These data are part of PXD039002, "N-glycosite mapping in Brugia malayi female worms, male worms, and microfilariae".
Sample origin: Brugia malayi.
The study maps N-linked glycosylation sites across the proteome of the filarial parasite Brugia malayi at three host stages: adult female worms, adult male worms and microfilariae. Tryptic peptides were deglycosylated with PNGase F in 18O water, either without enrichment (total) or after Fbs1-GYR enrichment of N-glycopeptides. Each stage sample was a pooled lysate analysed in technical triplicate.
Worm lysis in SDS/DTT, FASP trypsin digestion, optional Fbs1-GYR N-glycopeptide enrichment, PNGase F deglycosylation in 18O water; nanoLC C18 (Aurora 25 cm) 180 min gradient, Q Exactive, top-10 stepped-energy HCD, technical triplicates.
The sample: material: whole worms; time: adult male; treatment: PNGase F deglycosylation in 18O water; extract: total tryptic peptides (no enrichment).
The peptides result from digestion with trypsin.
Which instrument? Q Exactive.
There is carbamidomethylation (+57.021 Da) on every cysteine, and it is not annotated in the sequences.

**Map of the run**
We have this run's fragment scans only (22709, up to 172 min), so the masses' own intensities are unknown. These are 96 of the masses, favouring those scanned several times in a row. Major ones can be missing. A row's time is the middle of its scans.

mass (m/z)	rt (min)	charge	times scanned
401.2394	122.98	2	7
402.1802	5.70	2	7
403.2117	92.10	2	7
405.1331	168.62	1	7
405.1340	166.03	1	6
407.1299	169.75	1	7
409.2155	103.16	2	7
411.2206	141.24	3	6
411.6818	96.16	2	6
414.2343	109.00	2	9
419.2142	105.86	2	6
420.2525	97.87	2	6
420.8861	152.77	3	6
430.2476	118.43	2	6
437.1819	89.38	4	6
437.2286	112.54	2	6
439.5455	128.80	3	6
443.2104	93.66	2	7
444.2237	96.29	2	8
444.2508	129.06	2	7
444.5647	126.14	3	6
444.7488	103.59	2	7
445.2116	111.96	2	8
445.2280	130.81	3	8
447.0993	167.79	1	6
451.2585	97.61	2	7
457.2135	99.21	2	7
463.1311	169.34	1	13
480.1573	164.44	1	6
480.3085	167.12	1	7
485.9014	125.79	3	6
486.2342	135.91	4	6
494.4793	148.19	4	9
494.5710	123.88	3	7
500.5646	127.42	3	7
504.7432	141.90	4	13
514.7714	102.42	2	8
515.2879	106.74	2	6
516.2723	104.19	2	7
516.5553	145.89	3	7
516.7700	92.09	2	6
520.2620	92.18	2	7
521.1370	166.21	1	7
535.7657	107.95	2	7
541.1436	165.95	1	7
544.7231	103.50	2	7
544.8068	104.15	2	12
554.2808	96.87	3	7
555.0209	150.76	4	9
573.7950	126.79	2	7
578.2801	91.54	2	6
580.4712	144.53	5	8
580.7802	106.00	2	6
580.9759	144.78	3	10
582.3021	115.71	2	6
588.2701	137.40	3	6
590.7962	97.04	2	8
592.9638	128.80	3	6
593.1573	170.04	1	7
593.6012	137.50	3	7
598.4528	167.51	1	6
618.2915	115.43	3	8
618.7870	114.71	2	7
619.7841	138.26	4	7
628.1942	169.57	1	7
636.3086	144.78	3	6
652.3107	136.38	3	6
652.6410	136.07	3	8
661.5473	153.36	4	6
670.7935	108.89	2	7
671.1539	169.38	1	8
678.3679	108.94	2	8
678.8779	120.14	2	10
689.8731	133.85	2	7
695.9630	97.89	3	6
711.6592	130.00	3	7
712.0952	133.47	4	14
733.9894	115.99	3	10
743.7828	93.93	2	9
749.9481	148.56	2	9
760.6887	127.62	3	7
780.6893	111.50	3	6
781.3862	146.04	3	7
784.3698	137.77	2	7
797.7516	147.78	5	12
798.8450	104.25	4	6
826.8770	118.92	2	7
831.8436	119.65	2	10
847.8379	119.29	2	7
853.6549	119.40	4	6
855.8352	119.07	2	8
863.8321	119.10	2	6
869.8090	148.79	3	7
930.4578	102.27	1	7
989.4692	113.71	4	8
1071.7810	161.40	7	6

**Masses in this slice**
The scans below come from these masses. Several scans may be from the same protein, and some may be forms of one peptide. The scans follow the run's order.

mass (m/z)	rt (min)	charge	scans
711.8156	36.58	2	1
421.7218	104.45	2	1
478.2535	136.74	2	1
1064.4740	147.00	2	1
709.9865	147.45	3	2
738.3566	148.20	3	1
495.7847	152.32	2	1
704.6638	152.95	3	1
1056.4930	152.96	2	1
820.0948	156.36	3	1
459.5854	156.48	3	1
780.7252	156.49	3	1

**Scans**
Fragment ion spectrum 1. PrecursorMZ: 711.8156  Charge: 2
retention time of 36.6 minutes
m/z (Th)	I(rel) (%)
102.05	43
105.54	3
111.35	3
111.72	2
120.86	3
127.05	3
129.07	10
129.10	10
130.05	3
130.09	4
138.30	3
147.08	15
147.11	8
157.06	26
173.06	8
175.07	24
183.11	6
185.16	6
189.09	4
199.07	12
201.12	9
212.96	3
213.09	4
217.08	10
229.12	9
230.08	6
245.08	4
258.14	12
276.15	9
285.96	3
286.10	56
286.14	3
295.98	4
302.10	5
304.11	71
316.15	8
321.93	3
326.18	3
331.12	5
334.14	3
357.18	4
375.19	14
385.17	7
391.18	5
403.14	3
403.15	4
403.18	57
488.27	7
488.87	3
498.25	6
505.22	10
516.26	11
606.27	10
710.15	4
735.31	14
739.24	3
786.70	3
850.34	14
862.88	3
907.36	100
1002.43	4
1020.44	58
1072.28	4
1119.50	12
Candidates, best first: {"SSEVIGDETNDEK": "99%"}
From: serine--tRNA ligase (bma-sars-1, A0A0K0J7L3)
Explained peaks:
m/z 147.11: y1
m/z 276.15: y2
m/z 391.18: y3
m/z 505.22: y4
m/z 606.27: y5
m/z 735.31: y6
m/z 850.34: y7
m/z 907.36: y8
m/z 1020.44: y9
m/z 1119.50: y10
m/z 175.07: b2
m/z 304.11: b3
m/z 403.18: b4
m/z 516.26: b5
m/z 129.10: y1-H2O
m/z 130.09: y1-NH3
m/z 258.14: y2-H2O
m/z 1002.43: y9-H2O
m/z 157.06: b2-H2O
m/z 286.10: b3-H2O
m/z 385.17: b4-H2O
m/z 498.25: b5-H2O
m/z 147.08: a2
m/z 375.19: a4
m/z 488.27: a5
m/z 173.06: int(GD)
m/z 189.09: int(SE-CO)
m/z 199.07: int(SE-H2O)
m/z 201.12: int(EV-CO)
m/z 217.08: int(SE)
m/z 229.12: int(EV)
m/z 230.08: int(ND)
m/z 245.08: int(DE)
m/z 286.14: int(IGD)
m/z 302.10: int(GDE)
m/z 316.15: int(SEV)
m/z 331.12: int(TND)
m/z 403.14: int(GDET)
m/z 102.05: imm. E

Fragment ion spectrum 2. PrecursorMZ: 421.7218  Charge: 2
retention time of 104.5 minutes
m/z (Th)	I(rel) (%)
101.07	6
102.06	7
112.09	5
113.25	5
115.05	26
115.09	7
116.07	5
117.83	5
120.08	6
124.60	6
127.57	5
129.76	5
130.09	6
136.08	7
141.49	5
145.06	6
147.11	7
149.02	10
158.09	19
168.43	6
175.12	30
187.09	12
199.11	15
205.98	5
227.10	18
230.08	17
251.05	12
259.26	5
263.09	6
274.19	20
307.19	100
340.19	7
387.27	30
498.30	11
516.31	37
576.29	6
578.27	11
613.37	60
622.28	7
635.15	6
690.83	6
Candidates, best first: {"GGDPELVR": "99%"}
From: serine--tRNA ligase (bma-sars-1, A0A0K0J7L3)
Explained peaks:
m/z 175.12: y1
m/z 274.19: y2
m/z 387.27: y3
m/z 516.31: y4
m/z 613.37: y5
m/z 307.19: y5²⁺
m/z 115.05: b2
m/z 230.08: b3
m/z 158.09: y1-NH3
m/z 498.30: y4-H2O
m/z 199.11: int(PE-CO)
m/z 227.10: int(PE)
m/z 340.19: int(PEL)
m/z 102.06: imm. E
m/z 112.09: imm. R-NH3

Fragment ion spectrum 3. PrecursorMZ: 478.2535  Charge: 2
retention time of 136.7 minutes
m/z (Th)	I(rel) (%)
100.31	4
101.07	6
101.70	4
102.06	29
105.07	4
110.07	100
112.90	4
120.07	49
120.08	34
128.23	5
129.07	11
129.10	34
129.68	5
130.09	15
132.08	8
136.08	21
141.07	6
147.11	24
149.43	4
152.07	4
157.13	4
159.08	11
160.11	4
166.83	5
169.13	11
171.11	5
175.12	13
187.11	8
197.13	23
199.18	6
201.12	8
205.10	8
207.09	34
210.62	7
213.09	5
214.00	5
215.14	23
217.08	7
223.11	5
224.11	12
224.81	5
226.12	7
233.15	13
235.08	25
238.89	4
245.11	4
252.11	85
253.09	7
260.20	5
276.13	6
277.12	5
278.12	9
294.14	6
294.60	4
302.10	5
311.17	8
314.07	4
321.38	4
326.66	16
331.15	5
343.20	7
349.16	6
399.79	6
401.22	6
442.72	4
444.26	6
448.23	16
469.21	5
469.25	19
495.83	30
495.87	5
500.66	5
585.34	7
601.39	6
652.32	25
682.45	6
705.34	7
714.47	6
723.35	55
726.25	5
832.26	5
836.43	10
Candidates, best first: {"HNPVFGALT": "99%"}
From: Actin-related protein 3 (bma-arx-1, A0A0H5S060)
Explained peaks:
m/z 120.07: y1
m/z 233.15: y2
m/z 252.11: b2
m/z 349.16: b3
m/z 448.23: b4
m/z 652.32: b6
m/z 326.66: b6²⁺
m/z 723.35: b7
m/z 836.43: b8
m/z 102.06: y1-H2O
m/z 215.14: y2-H2O
m/z 343.20: y4-H2O
m/z 235.08: b2-NH3
m/z 331.15: b3-H2O
m/z 705.34: b7-H2O
m/z 224.11: a2
m/z 469.25: parent-H2O²⁺
m/z 101.07: int(GA-CO)
m/z 129.07: int(GA)
m/z 169.13: int(PV-CO)
m/z 197.13: int(PV)
m/z 205.10: int(FG)
m/z 276.13: int(FGA)
m/z 311.17: int(NPV)
m/z 401.22: int(PVFG)
m/z 585.34: int(PVFGAL)
m/z 110.07: imm. H
m/z 120.08: imm. F

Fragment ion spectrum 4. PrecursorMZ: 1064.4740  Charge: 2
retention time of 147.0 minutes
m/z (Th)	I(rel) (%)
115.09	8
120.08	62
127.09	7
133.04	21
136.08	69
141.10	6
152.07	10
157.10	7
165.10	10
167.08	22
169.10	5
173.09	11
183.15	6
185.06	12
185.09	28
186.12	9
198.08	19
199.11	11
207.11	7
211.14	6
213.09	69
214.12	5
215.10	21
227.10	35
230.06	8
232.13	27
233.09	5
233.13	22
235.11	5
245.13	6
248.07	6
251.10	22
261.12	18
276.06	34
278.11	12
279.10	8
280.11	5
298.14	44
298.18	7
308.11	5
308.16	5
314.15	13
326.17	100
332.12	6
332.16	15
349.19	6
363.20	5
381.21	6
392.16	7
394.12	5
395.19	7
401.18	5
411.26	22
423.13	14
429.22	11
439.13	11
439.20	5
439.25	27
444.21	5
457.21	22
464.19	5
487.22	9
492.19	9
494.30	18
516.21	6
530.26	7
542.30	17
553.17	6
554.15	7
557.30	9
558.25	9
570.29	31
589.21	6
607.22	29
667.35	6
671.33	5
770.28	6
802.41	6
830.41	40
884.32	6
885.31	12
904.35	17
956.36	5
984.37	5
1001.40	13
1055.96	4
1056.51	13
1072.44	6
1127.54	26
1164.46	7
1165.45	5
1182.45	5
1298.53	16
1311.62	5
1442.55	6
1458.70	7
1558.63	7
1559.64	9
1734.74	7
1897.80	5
Candidates, best first: {"LPDLMPYPEAPSFCDYNV": "99%"}
From: Pepsin-I3 domain-containing protein (A0A5S6P7C0)
Explained peaks:
m/z 232.13: y2
m/z 395.19: y3
m/z 904.35: y7
m/z 1001.40: y8
m/z 1072.44: y9
m/z 1298.53: y11
m/z 211.14: b2
m/z 326.17: b3
m/z 439.25: b4
m/z 570.29: b5
m/z 667.35: b6
m/z 830.41: b7
m/z 1056.51: b9
m/z 1127.54: b10
m/z 1311.62: b12
m/z 1458.70: b13
m/z 214.12: y2-H2O
m/z 215.10: y2-NH3
m/z 984.37: y8-NH3
m/z 308.16: b3-H2O
m/z 183.15: a2
m/z 298.18: a3
m/z 411.26: a4
m/z 542.30: a5
m/z 802.41: a7
m/z 1055.96: parent-NH3²⁺
m/z 298.14: int(PEA)
m/z 314.15: int(PSF-H2O)
m/z 332.16: int(PSF)
m/z 392.16: int(MPY)
m/z 423.13: int(FCD)
m/z 439.13: int(CDY)
m/z 457.21: int(PDLM)
m/z 487.22: int(PYPE)
m/z 492.19: int(PSFC)
m/z 553.17: int(CDYN)
m/z 558.25: int(PYPEA)
m/z 607.22: int(PSFCD)
m/z 770.28: int(PSFCDY)
m/z 120.08: imm. F
m/z 133.04: imm. C(cam)
m/z 136.08: imm. Y

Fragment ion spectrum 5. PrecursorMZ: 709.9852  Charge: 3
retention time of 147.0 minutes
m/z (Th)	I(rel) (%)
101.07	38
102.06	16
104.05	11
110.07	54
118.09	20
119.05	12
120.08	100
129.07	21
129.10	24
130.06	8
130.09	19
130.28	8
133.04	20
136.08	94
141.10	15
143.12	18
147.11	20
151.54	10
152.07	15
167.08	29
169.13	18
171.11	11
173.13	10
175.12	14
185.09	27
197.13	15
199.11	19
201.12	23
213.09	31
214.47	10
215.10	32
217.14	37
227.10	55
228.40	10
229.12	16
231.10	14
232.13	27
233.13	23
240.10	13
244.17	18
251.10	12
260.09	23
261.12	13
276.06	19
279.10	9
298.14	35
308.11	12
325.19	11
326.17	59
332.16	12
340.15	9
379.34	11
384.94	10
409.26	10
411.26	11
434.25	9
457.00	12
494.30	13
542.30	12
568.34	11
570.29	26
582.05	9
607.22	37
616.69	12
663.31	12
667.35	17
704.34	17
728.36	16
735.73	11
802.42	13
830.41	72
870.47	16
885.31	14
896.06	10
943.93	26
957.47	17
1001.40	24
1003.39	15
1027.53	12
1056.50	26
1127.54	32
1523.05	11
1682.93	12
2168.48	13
Same neutral mass as scan 4, in a different charge state and at about the same time. Recurring here: that scan's b3, b5, b6, b7, b9, b10, y2 and y8.
Candidates, best first: {"LPDLMPYPEAPSFCDYNV": "90%"}
From: Pepsin-I3 domain-containing protein (A0A5S6P7C0)
Explained peaks:
m/z 118.09: y1
m/z 232.13: y2
m/z 1001.40: y8
m/z 326.17: b3
m/z 570.29: b5
m/z 667.35: b6
m/z 830.41: b7
m/z 1056.50: b9
m/z 1127.54: b10
m/z 215.10: y2-NH3
m/z 542.30: a5
m/z 802.42: a7
m/z 298.14: int(PEA)
m/z 332.16: int(PSF)
m/z 607.22: int(PSFCD)
m/z 102.06: imm. E
m/z 104.05: imm. M
m/z 120.08: imm. F
m/z 133.04: imm. C(cam)
m/z 136.08: imm. Y

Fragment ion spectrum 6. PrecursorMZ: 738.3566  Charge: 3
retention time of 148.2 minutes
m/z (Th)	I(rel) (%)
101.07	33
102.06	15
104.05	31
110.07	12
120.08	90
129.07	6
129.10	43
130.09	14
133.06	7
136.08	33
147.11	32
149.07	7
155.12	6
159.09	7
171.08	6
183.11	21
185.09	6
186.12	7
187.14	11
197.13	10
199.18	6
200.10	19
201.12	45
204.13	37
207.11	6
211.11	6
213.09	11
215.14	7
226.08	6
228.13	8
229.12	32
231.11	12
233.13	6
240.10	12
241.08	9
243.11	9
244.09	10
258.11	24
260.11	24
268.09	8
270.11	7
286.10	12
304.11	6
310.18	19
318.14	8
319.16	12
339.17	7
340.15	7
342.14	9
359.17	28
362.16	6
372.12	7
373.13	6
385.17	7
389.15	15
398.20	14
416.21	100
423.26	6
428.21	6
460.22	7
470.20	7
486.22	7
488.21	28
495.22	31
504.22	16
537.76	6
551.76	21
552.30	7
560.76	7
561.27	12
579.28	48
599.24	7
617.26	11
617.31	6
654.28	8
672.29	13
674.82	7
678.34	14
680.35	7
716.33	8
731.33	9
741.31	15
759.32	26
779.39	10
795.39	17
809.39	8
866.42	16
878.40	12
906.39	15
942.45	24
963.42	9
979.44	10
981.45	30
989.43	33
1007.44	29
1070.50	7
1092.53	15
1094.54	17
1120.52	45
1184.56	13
Candidates, best first: {"EVMQEVAQLNQFDQELYK picked at isotope +1": "95%"}
From: serine--tRNA ligase (bma-sars-1, A0A0K0J7L3)
Explained peaks:
m/z 147.11: y1
m/z 310.18: y2
m/z 423.26: y3
m/z 552.30: y4
m/z 680.35: y5
m/z 795.39: y6
m/z 942.45: y7
m/z 1070.50: y8
m/z 1184.56: y9
m/z 229.12: b2
m/z 617.26: b5
m/z 716.33: b6
m/z 129.10: y1-H2O
m/z 130.09: y1-NH3
m/z 211.11: b2-H2O
m/z 342.14: b3-H2O
m/z 470.20: b4-H2O
m/z 599.24: b5-H2O
m/z 102.06: a1
m/z 201.12: a2
m/z 373.13: int(DQE)
m/z 389.15: int(MQE)
m/z 428.21: int(QEVA)
m/z 486.22: int(DQEL)
m/z 101.07: imm. Q
m/z 104.05: imm. M
m/z 120.08: imm. F
m/z 136.08: imm. Y

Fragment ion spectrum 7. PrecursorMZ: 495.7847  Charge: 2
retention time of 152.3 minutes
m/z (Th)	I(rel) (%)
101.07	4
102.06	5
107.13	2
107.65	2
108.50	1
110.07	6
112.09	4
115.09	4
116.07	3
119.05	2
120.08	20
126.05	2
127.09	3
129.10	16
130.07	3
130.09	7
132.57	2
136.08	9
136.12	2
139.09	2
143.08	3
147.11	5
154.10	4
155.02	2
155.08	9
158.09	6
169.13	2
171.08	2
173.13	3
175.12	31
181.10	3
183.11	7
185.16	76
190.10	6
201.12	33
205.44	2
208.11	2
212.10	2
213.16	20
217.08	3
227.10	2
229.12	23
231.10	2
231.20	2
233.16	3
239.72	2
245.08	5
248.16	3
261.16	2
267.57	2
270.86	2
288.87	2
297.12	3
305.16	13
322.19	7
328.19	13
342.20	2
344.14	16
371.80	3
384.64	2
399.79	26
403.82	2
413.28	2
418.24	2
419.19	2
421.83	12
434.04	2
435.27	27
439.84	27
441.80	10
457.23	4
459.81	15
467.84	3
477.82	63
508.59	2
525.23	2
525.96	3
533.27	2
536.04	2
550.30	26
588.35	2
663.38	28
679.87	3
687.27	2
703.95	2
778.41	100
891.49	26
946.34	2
Candidates, best first: {"VLDIDLFR": "95%"}
From: serine--tRNA ligase (bma-sars-1, A0A0K0J7L3)
Explained peaks:
m/z 175.12: y1
m/z 322.19: y2
m/z 435.27: y3
m/z 550.30: y4
m/z 663.38: y5
m/z 778.41: y6
m/z 891.49: y7
m/z 213.16: b2
m/z 328.19: b3
m/z 158.09: y1-NH3
m/z 305.16: y2-NH3
m/z 418.24: y3-NH3
m/z 533.27: y4-NH3
m/z 185.16: a2
m/z 201.12: int(LD-CO)
m/z 229.12: int(LD)
m/z 233.16: int(LF-CO)
m/z 261.16: int(LF)
m/z 342.20: int(LDI)
m/z 344.14: int(DID)
m/z 457.23: int(LDID)
m/z 112.09: imm. R-NH3
m/z 120.08: imm. F

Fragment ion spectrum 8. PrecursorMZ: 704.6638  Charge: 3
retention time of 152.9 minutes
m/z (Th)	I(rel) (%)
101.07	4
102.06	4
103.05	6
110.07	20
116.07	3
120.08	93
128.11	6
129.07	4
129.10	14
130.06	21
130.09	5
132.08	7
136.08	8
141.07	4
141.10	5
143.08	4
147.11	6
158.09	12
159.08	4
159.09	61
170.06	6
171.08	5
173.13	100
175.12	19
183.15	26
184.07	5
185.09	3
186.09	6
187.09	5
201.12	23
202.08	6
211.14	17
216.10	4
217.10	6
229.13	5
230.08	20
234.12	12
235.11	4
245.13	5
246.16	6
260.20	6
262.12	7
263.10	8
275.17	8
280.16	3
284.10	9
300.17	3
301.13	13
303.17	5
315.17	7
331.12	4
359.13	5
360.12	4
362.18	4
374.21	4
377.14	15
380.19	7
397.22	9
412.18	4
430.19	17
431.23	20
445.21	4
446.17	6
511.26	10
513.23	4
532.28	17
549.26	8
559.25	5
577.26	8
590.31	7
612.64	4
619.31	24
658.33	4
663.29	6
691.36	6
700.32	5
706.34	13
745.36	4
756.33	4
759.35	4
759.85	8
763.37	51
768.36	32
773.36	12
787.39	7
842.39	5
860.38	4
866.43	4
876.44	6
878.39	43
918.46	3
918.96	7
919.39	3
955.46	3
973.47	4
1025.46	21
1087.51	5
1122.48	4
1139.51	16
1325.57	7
Candidates, best first: {"SINDFPLWNFDGSSTGQAR": "99%"}
From: glutamine synthetase (Bm13752, A0A4E9F1V3)
Explained peaks:
m/z 175.12: y1
m/z 246.16: y2
m/z 374.21: y3
m/z 431.23: y4
m/z 532.28: y5
m/z 619.31: y6
m/z 706.34: y7
m/z 763.37: y8
m/z 878.39: y9
m/z 1025.46: y10
m/z 513.23: y10²⁺
m/z 1139.51: y11
m/z 1325.57: y12
m/z 663.29: y12²⁺
m/z 768.36: y14²⁺
m/z 201.12: b2
m/z 315.17: b3
m/z 430.19: b4
m/z 577.26: b5
m/z 787.39: b7
m/z 973.47: b8
m/z 1087.51: b9
m/z 158.09: y1-NH3
m/z 229.13: y2-NH3
m/z 745.36: y8-H2O
m/z 860.38: y9-H2O
m/z 1122.48: y11-NH3
m/z 759.35: y14-H2O²⁺
m/z 759.85: y14-NH3²⁺
m/z 412.18: b4-H2O
m/z 559.25: b5-H2O
m/z 955.46: b8-H2O
m/z 173.13: a2
m/z 549.26: a5
m/z 141.07: int(TG-H2O)
m/z 159.08: int(TG)
m/z 183.15: int(PL-CO)
m/z 186.09: int(GQ)
m/z 202.08: int(ND-CO)
m/z 211.14: int(PL)
m/z 230.08: int(ND)
m/z 234.12: int(NF-CO)
m/z 235.11: int(DF-CO)
m/z 245.13: int(FP)
m/z 262.12: int(NF)
m/z 263.10: int(DF)
m/z 300.17: int(LW)
m/z 301.13: int(WN)
m/z 377.14: int(NDF)
m/z 397.22: int(PLW)
m/z 511.26: int(PLWN)
m/z 658.33: int(PLWNF)
m/z 773.36: int(PLWNFD)
m/z 101.07: imm. Q
m/z 120.08: imm. F
m/z 159.09: imm. W

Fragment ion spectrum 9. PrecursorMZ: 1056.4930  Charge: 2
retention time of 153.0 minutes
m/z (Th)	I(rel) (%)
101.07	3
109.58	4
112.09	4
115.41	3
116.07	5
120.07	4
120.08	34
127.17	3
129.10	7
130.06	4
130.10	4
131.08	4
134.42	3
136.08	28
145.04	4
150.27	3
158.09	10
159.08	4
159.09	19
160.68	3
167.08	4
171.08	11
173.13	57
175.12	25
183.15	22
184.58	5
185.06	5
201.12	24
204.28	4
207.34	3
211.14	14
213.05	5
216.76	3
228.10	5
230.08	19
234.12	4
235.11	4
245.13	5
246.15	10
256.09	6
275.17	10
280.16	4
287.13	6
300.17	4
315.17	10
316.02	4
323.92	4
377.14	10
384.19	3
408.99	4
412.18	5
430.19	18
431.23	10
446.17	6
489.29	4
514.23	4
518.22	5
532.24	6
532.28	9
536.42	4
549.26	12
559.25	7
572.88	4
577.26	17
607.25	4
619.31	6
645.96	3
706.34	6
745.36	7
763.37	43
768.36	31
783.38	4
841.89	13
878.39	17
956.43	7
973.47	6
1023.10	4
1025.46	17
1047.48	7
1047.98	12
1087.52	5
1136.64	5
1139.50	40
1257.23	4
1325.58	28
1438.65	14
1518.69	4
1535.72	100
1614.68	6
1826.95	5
Same neutral mass as scan 8, at another charge and at about the same time. Shared peaks include scan 8's y6, y7, y8, y9, y10, y11, y12 and y14²⁺.
Candidates, best first: {"SINDFPLWNFDGSSTGQAR": "99%"}
From: glutamine synthetase (Bm13752, A0A4E9F1V3)
Explained peaks:
m/z 175.12: y1
m/z 246.15: y2
m/z 431.23: y4
m/z 532.28: y5
m/z 619.31: y6
m/z 706.34: y7
m/z 763.37: y8
m/z 878.39: y9
m/z 1025.46: y10
m/z 1139.50: y11
m/z 1325.58: y12
m/z 1535.72: y14
m/z 768.36: y14²⁺
m/z 841.89: y15²⁺
m/z 956.43: y17²⁺
m/z 201.12: b2
m/z 315.17: b3
m/z 430.19: b4
m/z 577.26: b5
m/z 973.47: b8
m/z 1087.52: b9
m/z 158.09: y1-NH3
m/z 745.36: y8-H2O
m/z 1518.69: y14-NH3
m/z 412.18: b4-H2O
m/z 559.25: b5-H2O
m/z 173.13: a2
m/z 549.26: a5
m/z 1047.48: parent-H2O²⁺
m/z 1047.98: parent-NH3²⁺
m/z 131.08: int(TG-CO)
m/z 159.08: int(TG)
m/z 183.15: int(PL-CO)
m/z 211.14: int(PL)
m/z 230.08: int(ND)
m/z 245.13: int(FP)
m/z 287.13: int(TGQ)
m/z 300.17: int(LW)
m/z 377.14: int(NDF)
m/z 101.07: imm. Q
m/z 112.09: imm. R-NH3
m/z 120.08: imm. F
m/z 159.09: imm. W

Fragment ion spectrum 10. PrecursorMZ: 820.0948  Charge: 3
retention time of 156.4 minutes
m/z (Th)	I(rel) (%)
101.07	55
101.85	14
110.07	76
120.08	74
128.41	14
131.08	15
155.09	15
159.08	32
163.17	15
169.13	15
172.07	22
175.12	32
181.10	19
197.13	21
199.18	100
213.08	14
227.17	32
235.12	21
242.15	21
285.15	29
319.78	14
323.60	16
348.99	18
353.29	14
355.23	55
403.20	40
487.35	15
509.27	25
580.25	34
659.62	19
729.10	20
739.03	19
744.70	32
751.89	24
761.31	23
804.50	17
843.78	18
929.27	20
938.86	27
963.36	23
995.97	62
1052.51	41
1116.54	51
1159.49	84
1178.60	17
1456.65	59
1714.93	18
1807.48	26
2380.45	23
Candidates, best first: {"LIQIGNIIHPTVPVSDNEDNNR": "90%"}
From: serine--tRNA ligase (bma-sars-1, A0A0K0J7L3)
Explained peaks:
m/z 175.12: y1
m/z 403.20: y3
m/z 761.31: y6
m/z 963.36: y8
m/z 1159.49: y10
m/z 580.25: y10²⁺
m/z 1456.65: y13
m/z 995.97: y18²⁺
m/z 1052.51: y19²⁺
m/z 1116.54: y20²⁺
m/z 744.70: y20³⁺
m/z 227.17: b2
m/z 355.23: b3
m/z 199.18: a2
m/z 169.13: int(VP-CO)
m/z 172.07: int(GN)
m/z 197.13: int(VP)
m/z 235.12: int(HP)
m/z 242.15: int(IQ)
m/z 285.15: int(IGN)
m/z 101.07: imm. Q
m/z 110.07: imm. H

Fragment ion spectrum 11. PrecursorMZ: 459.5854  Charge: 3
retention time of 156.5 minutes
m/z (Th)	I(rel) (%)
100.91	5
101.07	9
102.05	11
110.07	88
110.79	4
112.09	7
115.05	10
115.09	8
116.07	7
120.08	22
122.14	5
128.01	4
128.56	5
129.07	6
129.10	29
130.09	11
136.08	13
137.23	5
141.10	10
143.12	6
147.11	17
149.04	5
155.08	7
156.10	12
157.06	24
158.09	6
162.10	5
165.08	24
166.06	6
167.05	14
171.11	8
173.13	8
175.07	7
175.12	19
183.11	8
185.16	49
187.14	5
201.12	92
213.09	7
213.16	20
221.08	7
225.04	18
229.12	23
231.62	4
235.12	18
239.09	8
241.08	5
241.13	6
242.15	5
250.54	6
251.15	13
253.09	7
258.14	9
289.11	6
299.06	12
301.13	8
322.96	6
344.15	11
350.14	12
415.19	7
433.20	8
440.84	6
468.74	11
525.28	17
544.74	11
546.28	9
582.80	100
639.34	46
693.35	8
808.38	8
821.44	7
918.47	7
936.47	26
Against scan 7, the neutral mass is about 386.18 Da heavier. Shared peaks include that scan's b2. Shifted by that mass: that scan's y3 to 821.44 (y6 here), y4 to 936.47 (y7 here).
Candidates, best first: {"VLDIDLFREEK": "99%"}
From: serine--tRNA ligase (bma-sars-1, A0A0K0J7L3)
Explained peaks:
m/z 147.11: y1
m/z 821.44: y6
m/z 936.47: y7
m/z 468.74: y7²⁺
m/z 525.28: y8²⁺
m/z 582.80: y9²⁺
m/z 639.34: y10²⁺
m/z 213.16: b2
m/z 129.10: y1-H2O
m/z 130.09: y1-NH3
m/z 258.14: y2-H2O
m/z 918.47: y7-H2O
m/z 185.16: a2
m/z 344.15: int(DID)
m/z 415.19: int(REE)
m/z 102.05: imm. E
m/z 112.09: imm. R-NH3
m/z 120.08: imm. F

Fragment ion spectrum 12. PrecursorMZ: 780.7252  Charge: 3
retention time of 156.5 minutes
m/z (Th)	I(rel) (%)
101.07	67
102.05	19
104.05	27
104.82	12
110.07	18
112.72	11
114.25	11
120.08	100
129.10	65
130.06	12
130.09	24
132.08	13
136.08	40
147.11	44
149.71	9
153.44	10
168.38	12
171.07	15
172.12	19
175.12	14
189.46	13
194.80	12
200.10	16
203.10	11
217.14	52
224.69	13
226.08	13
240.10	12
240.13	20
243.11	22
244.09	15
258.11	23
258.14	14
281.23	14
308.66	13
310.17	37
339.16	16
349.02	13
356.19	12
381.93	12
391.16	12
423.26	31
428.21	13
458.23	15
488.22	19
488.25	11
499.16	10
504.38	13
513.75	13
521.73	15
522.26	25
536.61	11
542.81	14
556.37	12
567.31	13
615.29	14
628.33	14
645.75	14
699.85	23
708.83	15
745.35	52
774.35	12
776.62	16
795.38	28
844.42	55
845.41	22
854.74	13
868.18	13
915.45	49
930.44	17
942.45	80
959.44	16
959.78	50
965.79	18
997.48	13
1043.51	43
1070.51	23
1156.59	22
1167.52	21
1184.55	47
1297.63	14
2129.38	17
Candidates, best first: {"KEVMQEVAQLNQFDQELYK": "99%"}
From: serine--tRNA ligase (bma-sars-1, A0A0K0J7L3)
Explained peaks:
m/z 147.11: y1
m/z 310.17: y2
m/z 423.26: y3
m/z 795.38: y6
m/z 942.45: y7
m/z 1070.51: y8
m/z 1184.55: y9
m/z 1297.63: y10
m/z 258.14: b2
m/z 488.25: b4
m/z 308.66: b5²⁺
m/z 745.35: b6
m/z 844.42: b7
m/z 915.45: b8
m/z 458.23: b8²⁺
m/z 1043.51: b9
m/z 522.26: b9²⁺
m/z 1156.59: b10
m/z 699.85: b12²⁺
m/z 959.44: b16²⁺
m/z 129.10: y1-H2O
m/z 130.09: y1-NH3
m/z 1167.52: y9-NH3
m/z 240.13: b2-H2O
m/z 513.75: b9-NH3²⁺
m/z 200.10: int(AQ)
m/z 240.10: int(QE-H2O)
m/z 243.11: int(NQ)
m/z 244.09: int(DQ)
m/z 258.11: int(QE)
m/z 356.19: int(QLN)
m/z 391.16: int(QFD)
m/z 428.21: int(QEVA)
m/z 488.22: int(EVMQ)
m/z 101.07: imm. Q
m/z 102.05: imm. E
m/z 104.05: imm. M
m/z 120.08: imm. F
m/z 136.08: imm. Y

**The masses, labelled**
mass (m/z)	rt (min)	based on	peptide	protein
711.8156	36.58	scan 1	SSEVIGDETNDEK	bma-sars-1
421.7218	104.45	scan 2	GGDPELVR	bma-sars-1
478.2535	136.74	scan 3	HNPVFGALT	bma-arx-1
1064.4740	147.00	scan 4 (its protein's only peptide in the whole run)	LPDLMPYPEAPSFCDYNV	Pepsin-I3 domain-containing protein (A0A5S6P7C0) (rests on one peptide)
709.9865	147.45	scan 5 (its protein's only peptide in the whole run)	LPDLMPYPEAPSFCDYNV	Pepsin-I3 domain-containing protein (A0A5S6P7C0) (rests on one peptide)
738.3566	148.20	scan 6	EVMQEVAQLNQFDQELYK picked at isotope +1	bma-sars-1
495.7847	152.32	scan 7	VLDIDLFR	bma-sars-1
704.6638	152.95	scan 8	SINDFPLWNFDGSSTGQAR	glutamine synthetase (A0A4E9F1V3)
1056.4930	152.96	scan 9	SINDFPLWNFDGSSTGQAR	glutamine synthetase (A0A4E9F1V3)
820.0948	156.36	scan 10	LIQIGNIIHPTVPVSDNEDNNR	bma-sars-1
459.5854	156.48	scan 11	VLDIDLFREEK	bma-sars-1
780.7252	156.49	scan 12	KEVMQEVAQLNQFDQELYK	bma-sars-1

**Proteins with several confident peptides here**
- Scans 1, 2, 6, 7, 10, 11 and 12: 7 peptides of serine--tRNA ligase (bma-sars-1, A0A0K0J7L3). These scans cover residues 2-20, 133-154, 231-249 and 254-266 of its 484 residues.